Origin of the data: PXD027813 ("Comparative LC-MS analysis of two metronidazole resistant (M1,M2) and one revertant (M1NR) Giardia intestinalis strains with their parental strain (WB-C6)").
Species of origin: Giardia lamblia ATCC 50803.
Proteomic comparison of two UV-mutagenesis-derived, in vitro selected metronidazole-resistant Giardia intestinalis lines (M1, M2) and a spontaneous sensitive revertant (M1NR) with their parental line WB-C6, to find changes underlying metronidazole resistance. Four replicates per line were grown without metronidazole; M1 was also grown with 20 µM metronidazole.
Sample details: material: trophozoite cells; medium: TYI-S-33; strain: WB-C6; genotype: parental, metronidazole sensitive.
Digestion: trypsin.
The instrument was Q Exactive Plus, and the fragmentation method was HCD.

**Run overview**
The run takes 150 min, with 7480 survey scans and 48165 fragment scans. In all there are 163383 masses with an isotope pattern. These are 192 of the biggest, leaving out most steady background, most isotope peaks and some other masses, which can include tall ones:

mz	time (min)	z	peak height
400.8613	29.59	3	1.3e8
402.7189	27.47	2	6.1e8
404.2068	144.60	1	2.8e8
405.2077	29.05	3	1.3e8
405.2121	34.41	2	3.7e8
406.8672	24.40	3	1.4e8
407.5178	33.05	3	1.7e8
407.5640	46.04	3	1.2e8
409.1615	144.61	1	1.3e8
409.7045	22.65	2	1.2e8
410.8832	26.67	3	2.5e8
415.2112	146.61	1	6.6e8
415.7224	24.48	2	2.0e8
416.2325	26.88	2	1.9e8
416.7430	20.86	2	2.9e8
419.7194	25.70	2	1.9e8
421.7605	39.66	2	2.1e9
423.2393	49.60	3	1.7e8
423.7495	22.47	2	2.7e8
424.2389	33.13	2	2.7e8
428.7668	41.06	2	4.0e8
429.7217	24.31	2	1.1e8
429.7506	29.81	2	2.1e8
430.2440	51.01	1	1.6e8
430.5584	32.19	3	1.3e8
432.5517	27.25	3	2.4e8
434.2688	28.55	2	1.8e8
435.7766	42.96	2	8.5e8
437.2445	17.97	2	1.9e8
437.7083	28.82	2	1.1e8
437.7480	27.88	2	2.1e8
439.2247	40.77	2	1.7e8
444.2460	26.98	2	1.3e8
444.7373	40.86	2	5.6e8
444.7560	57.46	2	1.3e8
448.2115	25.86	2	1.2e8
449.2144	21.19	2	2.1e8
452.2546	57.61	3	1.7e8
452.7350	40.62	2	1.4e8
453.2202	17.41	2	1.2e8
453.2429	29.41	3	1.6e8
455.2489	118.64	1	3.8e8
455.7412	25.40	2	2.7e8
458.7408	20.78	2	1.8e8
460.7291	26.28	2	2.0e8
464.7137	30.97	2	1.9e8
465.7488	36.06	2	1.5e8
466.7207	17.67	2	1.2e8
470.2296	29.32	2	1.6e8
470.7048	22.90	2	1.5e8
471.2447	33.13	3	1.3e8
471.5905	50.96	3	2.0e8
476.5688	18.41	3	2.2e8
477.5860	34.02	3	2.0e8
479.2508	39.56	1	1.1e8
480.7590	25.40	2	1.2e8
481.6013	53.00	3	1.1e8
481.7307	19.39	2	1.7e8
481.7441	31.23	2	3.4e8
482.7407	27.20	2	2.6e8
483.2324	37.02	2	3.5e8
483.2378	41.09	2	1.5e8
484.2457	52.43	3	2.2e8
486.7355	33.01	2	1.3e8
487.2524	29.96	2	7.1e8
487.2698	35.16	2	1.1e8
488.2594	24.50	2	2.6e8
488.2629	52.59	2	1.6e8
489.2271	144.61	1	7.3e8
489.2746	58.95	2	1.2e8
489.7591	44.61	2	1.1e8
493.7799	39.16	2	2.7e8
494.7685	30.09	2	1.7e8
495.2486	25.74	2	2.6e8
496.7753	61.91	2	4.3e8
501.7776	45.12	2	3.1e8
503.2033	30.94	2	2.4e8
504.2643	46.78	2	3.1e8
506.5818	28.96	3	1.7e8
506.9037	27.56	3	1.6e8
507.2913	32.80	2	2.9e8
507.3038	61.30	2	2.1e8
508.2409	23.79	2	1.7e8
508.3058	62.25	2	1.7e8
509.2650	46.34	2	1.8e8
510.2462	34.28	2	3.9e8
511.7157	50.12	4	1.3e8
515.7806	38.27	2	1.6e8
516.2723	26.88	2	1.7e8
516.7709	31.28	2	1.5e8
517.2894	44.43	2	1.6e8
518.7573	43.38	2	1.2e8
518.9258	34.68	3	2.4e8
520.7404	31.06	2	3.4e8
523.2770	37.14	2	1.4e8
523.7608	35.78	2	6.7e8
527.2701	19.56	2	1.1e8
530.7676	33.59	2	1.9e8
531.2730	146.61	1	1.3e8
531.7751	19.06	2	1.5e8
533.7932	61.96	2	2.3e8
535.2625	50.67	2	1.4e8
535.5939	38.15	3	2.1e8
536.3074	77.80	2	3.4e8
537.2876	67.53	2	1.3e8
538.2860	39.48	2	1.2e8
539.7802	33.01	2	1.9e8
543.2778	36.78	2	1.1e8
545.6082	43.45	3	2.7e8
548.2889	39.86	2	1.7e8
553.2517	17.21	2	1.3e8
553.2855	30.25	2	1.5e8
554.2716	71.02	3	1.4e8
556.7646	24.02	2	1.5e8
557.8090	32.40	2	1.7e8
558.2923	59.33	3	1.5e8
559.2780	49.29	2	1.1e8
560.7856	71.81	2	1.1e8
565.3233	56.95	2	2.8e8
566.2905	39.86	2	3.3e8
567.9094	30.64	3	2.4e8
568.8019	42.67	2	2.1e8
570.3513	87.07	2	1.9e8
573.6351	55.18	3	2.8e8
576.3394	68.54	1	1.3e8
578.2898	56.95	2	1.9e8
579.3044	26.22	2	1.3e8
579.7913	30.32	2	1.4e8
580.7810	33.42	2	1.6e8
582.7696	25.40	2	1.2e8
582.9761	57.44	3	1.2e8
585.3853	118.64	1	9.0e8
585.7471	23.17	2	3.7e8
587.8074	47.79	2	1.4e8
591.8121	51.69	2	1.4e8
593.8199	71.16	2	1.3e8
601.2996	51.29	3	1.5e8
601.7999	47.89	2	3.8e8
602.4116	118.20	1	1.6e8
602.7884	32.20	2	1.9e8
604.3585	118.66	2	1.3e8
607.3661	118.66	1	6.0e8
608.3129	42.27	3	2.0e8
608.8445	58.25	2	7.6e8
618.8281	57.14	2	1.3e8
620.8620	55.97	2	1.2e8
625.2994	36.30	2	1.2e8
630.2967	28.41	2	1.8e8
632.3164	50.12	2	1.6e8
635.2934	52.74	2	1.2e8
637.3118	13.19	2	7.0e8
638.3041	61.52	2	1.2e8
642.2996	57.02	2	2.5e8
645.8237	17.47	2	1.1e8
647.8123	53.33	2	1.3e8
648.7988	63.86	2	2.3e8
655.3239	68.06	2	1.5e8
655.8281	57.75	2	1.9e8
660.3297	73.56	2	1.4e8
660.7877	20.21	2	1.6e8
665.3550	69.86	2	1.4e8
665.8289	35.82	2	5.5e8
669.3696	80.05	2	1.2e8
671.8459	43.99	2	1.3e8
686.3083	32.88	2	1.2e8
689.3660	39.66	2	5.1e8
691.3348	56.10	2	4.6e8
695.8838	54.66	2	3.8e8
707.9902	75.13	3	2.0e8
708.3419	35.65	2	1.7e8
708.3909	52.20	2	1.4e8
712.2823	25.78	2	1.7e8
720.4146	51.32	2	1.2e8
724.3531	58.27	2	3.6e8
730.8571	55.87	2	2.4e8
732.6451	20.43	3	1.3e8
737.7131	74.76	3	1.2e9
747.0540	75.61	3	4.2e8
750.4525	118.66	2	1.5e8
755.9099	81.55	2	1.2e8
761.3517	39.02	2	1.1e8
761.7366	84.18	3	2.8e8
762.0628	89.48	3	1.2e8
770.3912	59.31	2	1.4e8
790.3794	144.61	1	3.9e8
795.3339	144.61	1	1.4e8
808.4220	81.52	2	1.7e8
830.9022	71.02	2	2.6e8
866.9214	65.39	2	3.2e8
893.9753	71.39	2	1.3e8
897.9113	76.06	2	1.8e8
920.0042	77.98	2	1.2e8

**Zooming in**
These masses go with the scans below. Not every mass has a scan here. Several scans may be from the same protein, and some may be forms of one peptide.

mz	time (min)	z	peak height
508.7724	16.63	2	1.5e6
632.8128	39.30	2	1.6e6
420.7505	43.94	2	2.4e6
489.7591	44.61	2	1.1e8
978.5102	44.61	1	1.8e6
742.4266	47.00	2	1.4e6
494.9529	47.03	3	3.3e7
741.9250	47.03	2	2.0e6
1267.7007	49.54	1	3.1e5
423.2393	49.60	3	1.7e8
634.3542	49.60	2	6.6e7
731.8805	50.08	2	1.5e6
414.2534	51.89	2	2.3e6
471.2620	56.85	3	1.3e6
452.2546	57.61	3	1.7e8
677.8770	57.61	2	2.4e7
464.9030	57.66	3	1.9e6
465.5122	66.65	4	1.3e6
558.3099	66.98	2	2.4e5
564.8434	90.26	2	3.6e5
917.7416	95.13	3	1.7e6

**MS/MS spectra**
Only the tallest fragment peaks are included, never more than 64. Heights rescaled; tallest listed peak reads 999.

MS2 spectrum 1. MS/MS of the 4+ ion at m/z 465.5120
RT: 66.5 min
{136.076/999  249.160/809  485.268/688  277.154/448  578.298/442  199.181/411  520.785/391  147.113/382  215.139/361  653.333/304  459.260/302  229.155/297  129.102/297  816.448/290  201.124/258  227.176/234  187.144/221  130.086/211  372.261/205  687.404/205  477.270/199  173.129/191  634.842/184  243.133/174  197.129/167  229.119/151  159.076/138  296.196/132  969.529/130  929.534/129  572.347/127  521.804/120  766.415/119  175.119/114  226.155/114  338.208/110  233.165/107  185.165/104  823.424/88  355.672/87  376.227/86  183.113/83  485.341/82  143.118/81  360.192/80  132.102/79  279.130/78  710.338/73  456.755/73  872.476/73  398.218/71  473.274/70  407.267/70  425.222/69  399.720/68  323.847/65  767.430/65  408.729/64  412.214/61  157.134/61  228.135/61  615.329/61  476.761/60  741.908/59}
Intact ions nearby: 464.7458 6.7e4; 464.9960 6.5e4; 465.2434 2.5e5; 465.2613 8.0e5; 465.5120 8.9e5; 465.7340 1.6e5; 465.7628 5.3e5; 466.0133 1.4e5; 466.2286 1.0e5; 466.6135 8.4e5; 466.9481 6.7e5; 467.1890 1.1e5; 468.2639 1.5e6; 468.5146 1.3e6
Sequence: YIVTIIDAPGHRDFIK isolated at M+1 (99%)
Protein: Elongation factor 1-alpha (TEF1, Q08046)
Marked peaks:
y1	147.113
y3	407.267
y7	872.476
y8	969.529
y8 2+	485.268
y8 3+	323.847
y9 2+	520.785
y10 2+	578.298
y11 2+	634.842
y13 2+	741.908
b2	277.154
b3	376.227
b4	477.270
y1-H2O	129.102
y1-NH3	130.086
y6-NH3 2+	399.720
b4-H2O	459.260
b5-H2O	572.347
a2	249.160
int. VT-CO	173.129
int. VT-H2O	183.113
int. TI-CO	187.144
int. TI-H2O	197.129
int. II-CO	199.181
int. VT	201.124
int. TI	215.139
int. II	227.176
int. ID	229.119
int. PGHRDF	710.338
imm(Y)	136.076

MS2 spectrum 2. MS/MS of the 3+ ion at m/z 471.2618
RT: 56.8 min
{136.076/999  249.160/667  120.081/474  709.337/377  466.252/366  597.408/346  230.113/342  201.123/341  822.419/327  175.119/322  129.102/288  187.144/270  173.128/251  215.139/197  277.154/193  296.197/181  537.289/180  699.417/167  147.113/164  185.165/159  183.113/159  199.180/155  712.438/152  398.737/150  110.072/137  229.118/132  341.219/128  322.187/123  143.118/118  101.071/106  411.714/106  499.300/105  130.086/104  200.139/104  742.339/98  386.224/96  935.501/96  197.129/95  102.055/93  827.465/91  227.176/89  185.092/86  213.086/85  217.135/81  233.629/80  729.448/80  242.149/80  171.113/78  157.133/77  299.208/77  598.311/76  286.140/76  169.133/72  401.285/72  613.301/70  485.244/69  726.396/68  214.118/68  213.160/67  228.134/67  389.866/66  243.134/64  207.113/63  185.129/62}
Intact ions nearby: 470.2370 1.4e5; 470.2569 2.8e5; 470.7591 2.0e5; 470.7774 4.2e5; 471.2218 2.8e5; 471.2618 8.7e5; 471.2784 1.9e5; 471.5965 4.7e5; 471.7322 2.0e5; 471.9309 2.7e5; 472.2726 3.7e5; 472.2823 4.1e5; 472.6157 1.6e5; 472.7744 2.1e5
Sequence: YIVTIID[Carbamidomethyl]APGHR (90%)
Protein: Elongation factor 1-alpha (TEF1, Q08046)
Marked peaks:
y1	175.119
y4	466.252
y4 2+	233.629
y5	537.289
y6	709.337
y7	822.419
y7 2+	411.714
y8	935.501
b2	277.154
a2	249.160
imm(H)	110.072
imm(Y)	136.076

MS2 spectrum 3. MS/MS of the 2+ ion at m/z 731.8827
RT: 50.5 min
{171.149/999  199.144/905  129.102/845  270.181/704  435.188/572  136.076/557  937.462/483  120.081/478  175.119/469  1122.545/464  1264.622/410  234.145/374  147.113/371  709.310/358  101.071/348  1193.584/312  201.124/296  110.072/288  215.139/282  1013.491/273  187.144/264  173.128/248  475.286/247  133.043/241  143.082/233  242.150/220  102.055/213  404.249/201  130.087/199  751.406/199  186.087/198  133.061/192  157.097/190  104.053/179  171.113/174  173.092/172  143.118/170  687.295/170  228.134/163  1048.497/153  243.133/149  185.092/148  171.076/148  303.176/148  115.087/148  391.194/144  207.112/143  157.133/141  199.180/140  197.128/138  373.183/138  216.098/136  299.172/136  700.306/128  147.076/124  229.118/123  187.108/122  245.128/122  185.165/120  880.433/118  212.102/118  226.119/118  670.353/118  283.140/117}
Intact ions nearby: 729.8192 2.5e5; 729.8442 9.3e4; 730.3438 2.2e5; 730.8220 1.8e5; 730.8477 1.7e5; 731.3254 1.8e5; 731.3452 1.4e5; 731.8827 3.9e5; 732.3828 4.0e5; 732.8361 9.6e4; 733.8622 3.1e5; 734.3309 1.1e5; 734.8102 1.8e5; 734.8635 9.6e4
Sequence: VVAAGQGEFEAGISK (99%)
Protein: Elongation factor 1-alpha (TEF1, Q08046)
Marked peaks:
y1	147.113
y2	234.145
y4	404.249
y5	475.286
y7	751.406
y8	880.433
y9	937.462
y11	1122.545
y12	1193.584
y13	1264.622
b2	199.144
b3	270.181
y1-H2O	129.102
y1-NH3	130.087
y10-NH3	1048.497
a2	171.149
int. VAA	242.150
int. VAAG	299.172
imm(Q)	101.071
imm(E)	102.055
imm(F)	120.081

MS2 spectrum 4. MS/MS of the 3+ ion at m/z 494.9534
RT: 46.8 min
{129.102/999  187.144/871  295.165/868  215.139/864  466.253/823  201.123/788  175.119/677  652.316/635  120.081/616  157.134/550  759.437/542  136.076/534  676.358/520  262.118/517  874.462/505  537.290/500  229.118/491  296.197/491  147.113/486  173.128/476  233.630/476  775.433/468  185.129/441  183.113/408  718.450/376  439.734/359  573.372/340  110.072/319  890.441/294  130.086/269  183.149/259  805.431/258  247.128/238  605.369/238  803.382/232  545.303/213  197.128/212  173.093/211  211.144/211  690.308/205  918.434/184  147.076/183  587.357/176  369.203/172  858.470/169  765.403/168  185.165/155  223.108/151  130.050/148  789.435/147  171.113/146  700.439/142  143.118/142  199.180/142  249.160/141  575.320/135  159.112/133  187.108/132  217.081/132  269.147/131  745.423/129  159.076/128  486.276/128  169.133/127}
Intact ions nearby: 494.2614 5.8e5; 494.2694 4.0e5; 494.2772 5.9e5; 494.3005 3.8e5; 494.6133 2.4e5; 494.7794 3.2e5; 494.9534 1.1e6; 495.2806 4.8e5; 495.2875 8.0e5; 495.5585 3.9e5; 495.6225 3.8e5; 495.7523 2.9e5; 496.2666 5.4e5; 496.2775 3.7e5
Relative to scan 2, the neutral mass is about 71.07 Da heavier. Shared peaks include that scan's y1, y4, y4 2+ and y5.
Sequence: KYIVTIIDAPGHR (99%)
Protein: Elongation factor 1-alpha (TEF1, Q08046)
Marked peaks:
y1	175.119
y3	369.203
y4	466.253
y4 2+	233.630
y5	537.290
y5 2+	269.147
y6	652.316
y7	765.403
b5	605.369
b6	718.450
b5-H2O	587.357
b6-H2O	700.439
imm(H)	110.072
imm(Y)	136.076

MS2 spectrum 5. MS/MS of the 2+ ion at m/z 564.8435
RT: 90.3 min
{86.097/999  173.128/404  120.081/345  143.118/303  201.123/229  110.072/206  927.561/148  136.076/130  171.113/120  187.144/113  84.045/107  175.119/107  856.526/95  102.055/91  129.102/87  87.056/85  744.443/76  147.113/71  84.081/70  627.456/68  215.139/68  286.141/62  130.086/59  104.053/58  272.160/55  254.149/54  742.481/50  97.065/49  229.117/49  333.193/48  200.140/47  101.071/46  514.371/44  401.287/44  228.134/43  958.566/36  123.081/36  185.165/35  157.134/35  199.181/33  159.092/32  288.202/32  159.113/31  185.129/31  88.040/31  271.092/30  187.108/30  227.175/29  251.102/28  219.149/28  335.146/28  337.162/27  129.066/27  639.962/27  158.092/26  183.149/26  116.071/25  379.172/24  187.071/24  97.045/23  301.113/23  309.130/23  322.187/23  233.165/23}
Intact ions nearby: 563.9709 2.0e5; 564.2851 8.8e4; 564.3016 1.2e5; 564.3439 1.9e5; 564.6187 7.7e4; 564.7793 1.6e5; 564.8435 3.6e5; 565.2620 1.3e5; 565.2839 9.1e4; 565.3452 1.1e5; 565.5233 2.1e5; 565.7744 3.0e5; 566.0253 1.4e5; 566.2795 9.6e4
Sequence: SLANDLLLLR isolated at M+1 (90%); alternatively GITINIALWK (5%)
Marked peaks under the best match:
y1	175.119
y2	288.202
y3	401.287
y4	514.371
y5	627.456
y6	742.481
y7	856.526
y8	927.561
b2	201.123
b3	272.160
y1-NH3	158.092
b3-H2O	254.149
a2	173.128
int. LA-CO	157.134
int. LA	185.129
int. LL-CO	199.181
int. LL	227.175
int. DL	229.117
int. AND	301.113
imm(L/I)	86.097
imm(N)	87.056
imm(D)	88.040

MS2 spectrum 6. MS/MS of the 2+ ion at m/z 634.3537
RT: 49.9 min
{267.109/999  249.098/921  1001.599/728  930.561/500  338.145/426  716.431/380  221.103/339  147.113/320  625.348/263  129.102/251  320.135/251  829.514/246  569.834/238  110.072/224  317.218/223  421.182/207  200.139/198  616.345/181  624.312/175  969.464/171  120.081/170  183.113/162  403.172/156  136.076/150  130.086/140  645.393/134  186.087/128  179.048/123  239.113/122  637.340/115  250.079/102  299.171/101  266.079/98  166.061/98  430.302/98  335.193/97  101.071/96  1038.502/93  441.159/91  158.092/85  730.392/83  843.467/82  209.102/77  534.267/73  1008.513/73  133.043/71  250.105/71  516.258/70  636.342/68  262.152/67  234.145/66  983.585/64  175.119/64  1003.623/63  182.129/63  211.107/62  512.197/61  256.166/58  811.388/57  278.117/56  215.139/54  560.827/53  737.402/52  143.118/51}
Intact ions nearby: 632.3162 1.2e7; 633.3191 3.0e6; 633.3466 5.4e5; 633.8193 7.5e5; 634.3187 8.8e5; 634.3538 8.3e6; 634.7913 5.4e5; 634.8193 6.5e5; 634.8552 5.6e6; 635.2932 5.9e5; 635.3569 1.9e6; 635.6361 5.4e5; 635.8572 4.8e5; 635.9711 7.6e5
Sequence: EHATLANTLGIK (99%)
Protein: Elongation factor 1-alpha (TEF1, Q08046)
Marked peaks:
y1	147.113
y3	317.218
y4	430.302
y6	645.393
y7	716.431
y8	829.514
y9	930.561
y10	1001.599
y11 2+	569.834
b2	267.109
b3	338.145
b10	1008.513
y1-H2O	129.102
y1-NH3	130.086
y10-H2O	983.585
y11-H2O 2+	560.827
b2-H2O	249.098
b3-H2O	320.135
b4-H2O	421.182
b5-H2O	534.267
a2	239.113
precursor-H2O 2+	625.348
int. AN-CO	158.092
int. AN	186.087
int. HA	209.102
int. TL	215.139
int. LAN	299.171
imm(H)	110.072

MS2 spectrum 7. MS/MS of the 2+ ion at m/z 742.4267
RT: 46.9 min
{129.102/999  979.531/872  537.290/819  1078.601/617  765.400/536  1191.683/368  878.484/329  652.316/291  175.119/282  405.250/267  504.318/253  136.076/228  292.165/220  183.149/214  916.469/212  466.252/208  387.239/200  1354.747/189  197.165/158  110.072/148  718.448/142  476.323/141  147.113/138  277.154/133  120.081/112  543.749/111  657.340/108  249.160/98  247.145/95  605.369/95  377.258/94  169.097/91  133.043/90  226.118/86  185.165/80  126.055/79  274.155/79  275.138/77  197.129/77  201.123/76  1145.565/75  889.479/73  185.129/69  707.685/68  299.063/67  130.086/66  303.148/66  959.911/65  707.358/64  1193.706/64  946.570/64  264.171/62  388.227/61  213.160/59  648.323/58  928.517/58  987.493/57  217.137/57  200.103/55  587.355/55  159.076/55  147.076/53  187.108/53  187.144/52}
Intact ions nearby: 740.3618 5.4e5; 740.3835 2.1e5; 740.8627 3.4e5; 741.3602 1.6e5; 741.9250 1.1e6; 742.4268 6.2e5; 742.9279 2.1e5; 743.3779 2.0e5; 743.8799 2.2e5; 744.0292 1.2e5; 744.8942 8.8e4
Sequence: KYIVTIIDAPGHR isolated at M+1 (99%)
Protein: Elongation factor 1-alpha (TEF1, Q08046)
Marked peaks:
y1	175.119
y4	466.252
y5	537.290
y6	652.316
y7	765.400
y8	878.484
y9	979.531
y10	1078.601
y11	1191.683
y12	1354.747
b2	292.165
b3	405.250
b4	504.318
b5	605.369
b6	718.448
b8	946.570
b2-H2O	274.155
b2-NH3	275.138
b3-H2O	387.239
b3-NH3	388.227
b5-H2O	587.355
a2	264.171
a3	377.258
a4	476.323
int. AP	169.097
int. IV-CO	185.165
int. VT	201.123
int. IV	213.160
int. APG	226.118
int. YI-CO	249.160
int. YI	277.154
imm(H)	110.072
imm(Y)	136.076

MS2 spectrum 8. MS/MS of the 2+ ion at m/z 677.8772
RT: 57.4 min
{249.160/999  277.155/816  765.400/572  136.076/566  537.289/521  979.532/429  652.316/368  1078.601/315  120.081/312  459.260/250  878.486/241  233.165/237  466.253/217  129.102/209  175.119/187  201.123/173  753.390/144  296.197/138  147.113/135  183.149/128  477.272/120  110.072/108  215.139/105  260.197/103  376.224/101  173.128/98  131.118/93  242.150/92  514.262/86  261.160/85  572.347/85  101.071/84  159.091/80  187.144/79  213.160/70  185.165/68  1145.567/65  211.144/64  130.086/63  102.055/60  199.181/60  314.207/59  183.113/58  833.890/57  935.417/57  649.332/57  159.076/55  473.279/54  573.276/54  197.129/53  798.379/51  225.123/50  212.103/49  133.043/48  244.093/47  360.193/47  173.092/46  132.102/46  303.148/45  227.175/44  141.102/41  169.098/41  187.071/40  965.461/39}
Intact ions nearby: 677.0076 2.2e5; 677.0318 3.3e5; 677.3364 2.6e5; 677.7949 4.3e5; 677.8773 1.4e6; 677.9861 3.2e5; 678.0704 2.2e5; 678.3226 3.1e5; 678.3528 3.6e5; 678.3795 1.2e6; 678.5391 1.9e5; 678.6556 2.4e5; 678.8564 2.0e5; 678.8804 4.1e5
Compared with scan 2, this peptide measures about 57.02 Da lighter. The peaks in common include scan 2's b2, y1, y4 and y5. Moved by the same mass: scan 2's y6 to 652.316, y7 to 765.400, y8 to 878.486.
Sequence: YIVTIIDAPGHR (99%)
Protein: Elongation factor 1-alpha (TEF1, Q08046)
Marked peaks:
y1	175.119
y4	466.253
y5	537.289
y6	652.316
y7	765.400
y8	878.486
y9	979.532
y10	1078.601
b2	277.155
b3	376.224
b4	477.272
b4-H2O	459.260
b5-H2O	572.347
a2	249.160
int. AP-CO	141.102
int. DA-CO	159.076
int. AP	169.098
int. VT-CO	173.128
int. VT-H2O	183.113
int. IV-CO	185.165
int. DA	187.071
int. TI-CO	187.144
int. TI-H2O	197.129
int. II-CO	199.181
int. VT	201.123
int. IV	213.160
int. TI	215.139
int. II	227.175
int. IVT-H2O	296.197
int. IVT	314.207
imm(H)	110.072
imm(Y)	136.076

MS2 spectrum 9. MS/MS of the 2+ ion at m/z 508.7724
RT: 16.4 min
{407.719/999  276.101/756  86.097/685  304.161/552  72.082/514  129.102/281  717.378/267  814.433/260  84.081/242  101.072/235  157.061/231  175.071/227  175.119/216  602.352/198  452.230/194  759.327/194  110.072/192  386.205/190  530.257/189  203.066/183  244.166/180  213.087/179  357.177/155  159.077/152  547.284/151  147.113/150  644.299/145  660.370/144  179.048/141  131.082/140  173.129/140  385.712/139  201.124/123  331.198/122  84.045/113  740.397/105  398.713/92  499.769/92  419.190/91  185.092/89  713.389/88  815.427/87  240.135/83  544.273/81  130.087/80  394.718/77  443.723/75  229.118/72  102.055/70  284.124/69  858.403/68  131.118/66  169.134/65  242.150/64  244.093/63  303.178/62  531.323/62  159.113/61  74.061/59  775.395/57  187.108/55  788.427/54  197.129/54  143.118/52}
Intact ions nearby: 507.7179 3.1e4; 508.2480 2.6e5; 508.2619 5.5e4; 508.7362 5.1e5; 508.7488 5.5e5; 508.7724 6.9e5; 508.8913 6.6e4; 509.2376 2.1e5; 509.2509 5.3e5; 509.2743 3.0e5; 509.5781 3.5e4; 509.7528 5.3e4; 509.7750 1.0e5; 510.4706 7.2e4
Sequence: LDQLKDER (99%)
Protein: Elongation factor 1-alpha (TEF1, Q08046)
Marked peaks:
y1	175.119
y2	304.161
y3	419.190
y4	547.284
y5	660.370
y6	788.427
y6 2+	394.718
y7 2+	452.230
b2	229.118
b3	357.177
b6	713.389
y4-NH3	530.257
y6-H2O 2+	385.712
y6-NH3 2+	386.205
y7-NH3 2+	443.723
a2	201.124
precursor-H2O 2+	499.769
imm(E-H2O)	84.045
imm(K-NH3)	84.081
imm(L/I)	86.097
imm(Q)	101.072
imm(E)	102.055

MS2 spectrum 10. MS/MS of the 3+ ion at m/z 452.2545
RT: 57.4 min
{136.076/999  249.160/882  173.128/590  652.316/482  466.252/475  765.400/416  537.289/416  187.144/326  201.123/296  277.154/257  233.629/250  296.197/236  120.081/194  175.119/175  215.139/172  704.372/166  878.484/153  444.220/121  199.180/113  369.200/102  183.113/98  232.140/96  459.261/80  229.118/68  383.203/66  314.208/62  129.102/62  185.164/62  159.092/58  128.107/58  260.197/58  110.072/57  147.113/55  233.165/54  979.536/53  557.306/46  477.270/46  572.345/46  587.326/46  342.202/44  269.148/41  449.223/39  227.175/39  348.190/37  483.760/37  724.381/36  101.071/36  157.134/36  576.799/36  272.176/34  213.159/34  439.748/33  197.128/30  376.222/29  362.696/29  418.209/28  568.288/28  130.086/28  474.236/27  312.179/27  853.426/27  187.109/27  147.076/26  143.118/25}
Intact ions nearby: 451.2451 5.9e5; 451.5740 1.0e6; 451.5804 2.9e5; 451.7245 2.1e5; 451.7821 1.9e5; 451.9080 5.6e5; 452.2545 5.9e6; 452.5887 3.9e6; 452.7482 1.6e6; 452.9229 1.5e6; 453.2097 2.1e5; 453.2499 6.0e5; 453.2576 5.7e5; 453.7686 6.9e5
The same neutral mass as scan 8, at another charge and at about the same time. Recurring here: scan 8's b4, y1, y4, y5, y6, y7, y8 and y9.
Sequence: YIVTIIDAPGHR (99%)
Protein: Elongation factor 1-alpha (TEF1, Q08046)
Marked peaks:
y1	175.119
y2	312.179
y3	369.200
y4	466.252
y4 2+	233.629
y5	537.289
y5 2+	269.148
y6	652.316
y7	765.400
y7 2+	383.203
y8	878.484
y8 2+	439.748
y9	979.536
b2	277.154
b3	376.222
b4	477.270
y4-NH3	449.223
b4-H2O	459.261
b5-H2O	572.345
a2	249.160
int. VT-CO	173.128
int. VT-H2O	183.113
int. IV-CO	185.164
int. TI-CO	187.144
int. TI-H2O	197.128
int. II-CO	199.180
int. VT	201.123
int. IV	213.159
int. TI	215.139
int. II	227.175
int. ID	229.118
int. IVT-H2O	296.197
int. IVT	314.208
int. IID	342.202
imm(H)	110.072
imm(Y)	136.076

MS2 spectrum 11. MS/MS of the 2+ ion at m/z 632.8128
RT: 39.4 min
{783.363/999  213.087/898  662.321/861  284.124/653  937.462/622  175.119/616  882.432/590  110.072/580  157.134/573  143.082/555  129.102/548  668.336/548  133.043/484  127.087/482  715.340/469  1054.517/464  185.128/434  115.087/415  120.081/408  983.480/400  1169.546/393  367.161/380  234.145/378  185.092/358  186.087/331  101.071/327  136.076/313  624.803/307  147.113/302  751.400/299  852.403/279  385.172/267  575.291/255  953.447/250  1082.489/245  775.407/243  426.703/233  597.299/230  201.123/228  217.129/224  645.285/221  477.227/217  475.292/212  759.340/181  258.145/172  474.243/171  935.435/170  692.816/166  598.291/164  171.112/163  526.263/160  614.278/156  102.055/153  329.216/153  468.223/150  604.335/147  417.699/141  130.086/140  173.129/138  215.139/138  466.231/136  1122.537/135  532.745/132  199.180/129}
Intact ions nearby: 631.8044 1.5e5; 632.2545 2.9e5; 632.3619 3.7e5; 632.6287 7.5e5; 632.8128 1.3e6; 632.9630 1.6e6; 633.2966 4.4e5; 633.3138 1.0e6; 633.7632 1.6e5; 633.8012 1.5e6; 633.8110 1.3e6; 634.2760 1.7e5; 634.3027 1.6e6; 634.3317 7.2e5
Compared with scan 3, this peptide measures about 198.14 Da lighter. Shared peaks include scan 3's y1, y2, y5, y7, y9 and y11.
Sequence: AAGQGEFEAGISK (99%)
Protein: Elongation factor 1-alpha (TEF1, Q08046)
Marked peaks:
y1	147.113
y2	234.145
y5	475.292
y6	604.335
y7	751.400
y9	937.462
y11	1122.537
y12 2+	597.299
b2	143.082
y1-H2O	129.102
y1-NH3	130.086
y3-H2O	329.216
a2	115.087
imm(Q)	101.071
imm(E)	102.055
imm(F)	120.081

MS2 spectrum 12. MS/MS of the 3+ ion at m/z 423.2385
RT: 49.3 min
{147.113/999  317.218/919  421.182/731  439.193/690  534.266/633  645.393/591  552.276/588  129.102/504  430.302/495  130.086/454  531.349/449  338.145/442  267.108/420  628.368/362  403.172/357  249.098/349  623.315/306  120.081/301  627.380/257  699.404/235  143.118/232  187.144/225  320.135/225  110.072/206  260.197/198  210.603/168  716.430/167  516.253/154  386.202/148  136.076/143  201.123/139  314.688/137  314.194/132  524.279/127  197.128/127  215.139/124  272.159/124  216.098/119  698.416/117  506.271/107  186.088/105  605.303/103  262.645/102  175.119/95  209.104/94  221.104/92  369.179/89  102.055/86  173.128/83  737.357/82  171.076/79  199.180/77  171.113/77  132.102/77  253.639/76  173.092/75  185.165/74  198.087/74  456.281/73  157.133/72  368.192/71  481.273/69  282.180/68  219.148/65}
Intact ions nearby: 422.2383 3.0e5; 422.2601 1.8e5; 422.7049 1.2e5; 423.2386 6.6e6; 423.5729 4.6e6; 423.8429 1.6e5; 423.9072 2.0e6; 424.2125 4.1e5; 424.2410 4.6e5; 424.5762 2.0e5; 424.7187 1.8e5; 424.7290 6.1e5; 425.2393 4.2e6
Same neutral mass as scan 6, in a different charge state. Recurring here: scan 6's b2, b3, y1, y3, y4, y6 and y7.
Sequence: EHATLANTLGIK (99%)
Protein: Elongation factor 1-alpha (TEF1, Q08046)
Marked peaks:
y1	147.113
y2	260.197
y3	317.218
y4	430.302
y5	531.349
y6	645.393
y7	716.430
b2	267.108
b3	338.145
b4	439.193
b5	552.276
b6	623.315
b7	737.357
b7 2+	369.179
y1-H2O	129.102
y1-NH3	130.086
y6-H2O	627.380
y6-NH3	628.368
y6-H2O 2+	314.194
y6-NH3 2+	314.688
y7-H2O	698.416
y7-NH3	699.404
b2-H2O	249.098
b3-H2O	320.135
b4-H2O	421.182
b5-H2O	534.266
b6-H2O	605.303
a1	102.055
a5	524.279
int. LG-CO	143.118
int. LG	171.113
int. AT	173.092
int. AN	186.088
int. TL-CO	187.144
int. TL-H2O	197.128
int. NT-H2O	198.087
int. HA	209.104
int. TL	215.139
int. NT	216.098
int. TLG	272.159
int. NTLG	386.202
imm(H)	110.072

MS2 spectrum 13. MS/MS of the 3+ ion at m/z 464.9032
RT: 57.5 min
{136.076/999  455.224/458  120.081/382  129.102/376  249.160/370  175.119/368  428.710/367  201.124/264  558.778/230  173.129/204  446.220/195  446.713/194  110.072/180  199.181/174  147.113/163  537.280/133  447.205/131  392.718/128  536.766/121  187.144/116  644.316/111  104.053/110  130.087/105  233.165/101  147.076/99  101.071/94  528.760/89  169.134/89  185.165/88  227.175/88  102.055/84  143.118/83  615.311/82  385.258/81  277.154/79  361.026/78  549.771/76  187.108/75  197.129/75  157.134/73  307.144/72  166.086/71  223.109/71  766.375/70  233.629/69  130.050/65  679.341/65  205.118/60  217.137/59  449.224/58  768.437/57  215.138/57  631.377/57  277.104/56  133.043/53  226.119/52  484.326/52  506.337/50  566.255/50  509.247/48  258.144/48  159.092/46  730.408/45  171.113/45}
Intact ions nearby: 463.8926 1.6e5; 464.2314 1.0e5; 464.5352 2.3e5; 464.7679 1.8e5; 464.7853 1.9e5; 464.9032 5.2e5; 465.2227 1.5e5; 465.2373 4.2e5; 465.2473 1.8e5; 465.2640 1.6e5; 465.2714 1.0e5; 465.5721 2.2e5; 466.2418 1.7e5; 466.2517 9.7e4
Relative to scan 2, this peptide measures about 19.08 Da lighter. The peaks in common include scan 2's b2, y1, y4 2+ and y5.
Sequence: YIVTIIDAPGHR + a calcium ion in place of two protons (+37.947 Da) (site open) (90%)
Protein: Elongation factor 1-alpha (TEF1, Q08046)
Marked peaks:
y1	175.119
y4 2+	233.629
y5	537.280
y9 2+	509.247
y10 2+	558.778
y11 2+	615.311
b2	277.154
y4-NH3	449.224
y10-H2O 2+	549.771
a2	249.160
int. APG	226.119
imm(H)	110.072
imm(Y)	136.076

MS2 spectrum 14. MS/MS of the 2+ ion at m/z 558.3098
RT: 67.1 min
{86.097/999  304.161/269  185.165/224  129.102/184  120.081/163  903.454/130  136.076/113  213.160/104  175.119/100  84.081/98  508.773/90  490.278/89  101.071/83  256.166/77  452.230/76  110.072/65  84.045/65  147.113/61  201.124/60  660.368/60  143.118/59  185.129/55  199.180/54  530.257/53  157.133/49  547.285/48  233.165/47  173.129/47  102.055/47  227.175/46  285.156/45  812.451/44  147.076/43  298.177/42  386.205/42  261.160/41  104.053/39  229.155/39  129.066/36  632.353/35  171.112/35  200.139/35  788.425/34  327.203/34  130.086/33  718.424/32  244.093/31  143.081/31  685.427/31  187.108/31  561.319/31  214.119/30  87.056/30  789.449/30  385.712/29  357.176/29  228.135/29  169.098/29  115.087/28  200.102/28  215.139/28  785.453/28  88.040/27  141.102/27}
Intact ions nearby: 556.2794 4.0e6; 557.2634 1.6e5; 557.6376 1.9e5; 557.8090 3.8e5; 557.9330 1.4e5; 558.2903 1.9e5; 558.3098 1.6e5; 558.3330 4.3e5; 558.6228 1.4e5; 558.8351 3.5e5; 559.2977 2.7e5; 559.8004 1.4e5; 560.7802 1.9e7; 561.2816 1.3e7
Against scan 9, the neutral mass is about 99.07 Da heavier. Shared peaks include scan 9's y1, y2, y4, y5, y6 and y7 2+. Shifted by that mass: scan 9's b6 to 812.451 (b7 here).
Sequence: VLDQLKDER (90%)
Protein: Elongation factor 1-alpha (TEF1, Q08046)
Marked peaks:
y1	175.119
y2	304.161
y4	547.285
y5	660.368
y6	788.425
y7	903.454
y7 2+	452.230
y8 2+	508.773
b2	213.160
b7	812.451
y4-NH3	530.257
y6-H2O 2+	385.712
y6-NH3 2+	386.205
a2	185.165
int. DQ	244.093
int. LDQ	357.176
imm(E-H2O)	84.045
imm(K-NH3)	84.081
imm(L/I)	86.097
imm(D)	88.040
imm(Q)	101.071
imm(E)	102.055

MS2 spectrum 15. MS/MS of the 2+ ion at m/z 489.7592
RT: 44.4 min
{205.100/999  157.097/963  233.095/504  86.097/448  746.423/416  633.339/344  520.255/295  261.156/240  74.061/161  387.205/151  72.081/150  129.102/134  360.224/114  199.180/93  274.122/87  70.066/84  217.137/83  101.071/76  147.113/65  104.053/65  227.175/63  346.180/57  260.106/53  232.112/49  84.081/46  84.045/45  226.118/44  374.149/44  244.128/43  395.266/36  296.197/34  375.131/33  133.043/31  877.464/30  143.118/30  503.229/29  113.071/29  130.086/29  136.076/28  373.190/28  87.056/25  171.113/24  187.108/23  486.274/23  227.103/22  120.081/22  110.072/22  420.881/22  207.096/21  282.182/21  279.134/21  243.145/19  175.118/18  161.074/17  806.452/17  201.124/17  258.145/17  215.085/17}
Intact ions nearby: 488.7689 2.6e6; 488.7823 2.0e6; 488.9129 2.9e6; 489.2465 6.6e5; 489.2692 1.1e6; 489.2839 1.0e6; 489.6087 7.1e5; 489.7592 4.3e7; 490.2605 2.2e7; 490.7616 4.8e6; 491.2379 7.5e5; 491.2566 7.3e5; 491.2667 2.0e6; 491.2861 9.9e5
Sequence: TMIIC[Carbamidomethyl]VNK (99%)
Protein: Elongation factor 1-alpha (TEF1, Q08046)
Marked peaks:
y1	147.113
y2	261.156
y3	360.224
y4	520.255
y5	633.339
y6	746.423
y7	877.464
b2	233.095
b3	346.180
y1-H2O	129.102
y1-NH3	130.086
y2-H2O	243.145
y2-NH3	244.128
y4-NH3	503.229
b2-H2O	215.085
a1	74.061
a2	205.100
int. II-CO	199.180
int. II	227.175
int. C[Carbamidomethyl]V-CO	232.112
int. C[Carbamidomethyl]V	260.106
int. IC[Carbamidomethyl]	274.122
int. IC[Carbamidomethyl]V	373.190
int. C[Carbamidomethyl]VN	374.149
int. IIC[Carbamidomethyl]	387.205
int. IIC[Carbamidomethyl]V	486.274
imm(V)	72.081
imm(K-NH3)	84.081
imm(L/I)	86.097
imm(N)	87.056
imm(M)	104.053
imm(C(cam))	133.043

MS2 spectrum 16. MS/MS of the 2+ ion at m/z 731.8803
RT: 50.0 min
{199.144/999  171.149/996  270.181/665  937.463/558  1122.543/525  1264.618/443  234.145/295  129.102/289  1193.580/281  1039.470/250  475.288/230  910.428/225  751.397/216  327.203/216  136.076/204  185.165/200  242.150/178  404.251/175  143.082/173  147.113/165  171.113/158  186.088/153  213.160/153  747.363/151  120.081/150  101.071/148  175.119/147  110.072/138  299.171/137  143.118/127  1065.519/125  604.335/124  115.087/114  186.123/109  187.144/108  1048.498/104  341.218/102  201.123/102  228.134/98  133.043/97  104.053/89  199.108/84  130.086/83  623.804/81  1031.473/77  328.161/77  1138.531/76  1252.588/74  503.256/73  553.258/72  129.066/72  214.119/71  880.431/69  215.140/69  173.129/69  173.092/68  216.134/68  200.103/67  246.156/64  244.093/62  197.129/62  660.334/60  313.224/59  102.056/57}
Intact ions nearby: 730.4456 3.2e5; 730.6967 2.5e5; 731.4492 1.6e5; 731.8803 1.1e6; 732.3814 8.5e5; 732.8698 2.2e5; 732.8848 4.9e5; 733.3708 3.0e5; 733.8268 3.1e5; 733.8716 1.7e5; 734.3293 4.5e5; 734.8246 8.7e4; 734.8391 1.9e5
Same precursor as scan 3. Recurring here: scan 3's y2, y4, y5, y7, y9, y11, y12 and y13.
Sequence: VVAAGQGEFEAGISK (99%)
Protein: Elongation factor 1-alpha (TEF1, Q08046)
Marked peaks:
y1	147.113
y2	234.145
y4	404.251
y5	475.288
y6	604.335
y7	751.397
y9	937.463
y10	1065.519
y11	1122.543
y12	1193.580
y13	1264.618
b2	199.144
b3	270.181
b4	341.218
y1-H2O	129.102
y1-NH3	130.086
y2-H2O	216.134
y10-NH3	1048.498
y11-NH3 2+	553.258
y13-H2O 2+	623.804
a2	171.149
a4	313.224
int. AA-CO	115.087
int. AG	129.066
int. AA	143.082
int. VA-CO	143.118
int. VA	171.113
int. IS-CO	173.129
int. GQ	186.088
int. AAG	200.103
int. IS	201.123
int. VAA	242.150
int. VAAG	299.171
int. AAGQ	328.161
imm(Q)	101.071
imm(E)	102.056
imm(F)	120.081

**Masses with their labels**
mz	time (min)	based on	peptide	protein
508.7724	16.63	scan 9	LDQLKDER	TEF1
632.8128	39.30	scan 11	AAGQGEFEAGISK	TEF1
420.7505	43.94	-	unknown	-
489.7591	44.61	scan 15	TMIIC[Carbamidomethyl]VNK	TEF1
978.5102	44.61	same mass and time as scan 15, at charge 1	TMIIC[Carbamidomethyl]VNK	TEF1
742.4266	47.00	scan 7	KYIVTIIDAPGHR isolated at M+1	TEF1
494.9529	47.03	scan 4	KYIVTIIDAPGHR	TEF1
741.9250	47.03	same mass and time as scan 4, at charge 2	KYIVTIIDAPGHR	TEF1
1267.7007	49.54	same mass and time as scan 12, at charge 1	EHATLANTLGIK	TEF1
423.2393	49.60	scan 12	EHATLANTLGIK	TEF1
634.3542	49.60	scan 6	EHATLANTLGIK	TEF1
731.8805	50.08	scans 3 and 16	VVAAGQGEFEAGISK	TEF1
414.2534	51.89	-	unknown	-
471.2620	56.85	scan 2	YIVTIID[Carbamidomethyl]APGHR	TEF1
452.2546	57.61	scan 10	YIVTIIDAPGHR	TEF1
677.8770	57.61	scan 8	YIVTIIDAPGHR	TEF1
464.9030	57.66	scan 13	YIVTIIDAPGHR + a calcium ion in place of two protons (+37.947 Da) (site open)	TEF1
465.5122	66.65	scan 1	YIVTIIDAPGHRDFIK isolated at M+1	TEF1
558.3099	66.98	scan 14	VLDQLKDER	TEF1
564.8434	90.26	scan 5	SLANDLLLLR isolated at M+1	-
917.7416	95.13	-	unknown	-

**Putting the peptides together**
- Scans 1, 2, 3, 4, 6, 7, 8, 9, 10, 11, 12, 13, 14, 15 and 16: 9 peptides of Elongation factor 1-alpha (TEF1, Q08046). These scans cover residues 39-47, 64-80, 95-109 and 115-134 of its 396 residues.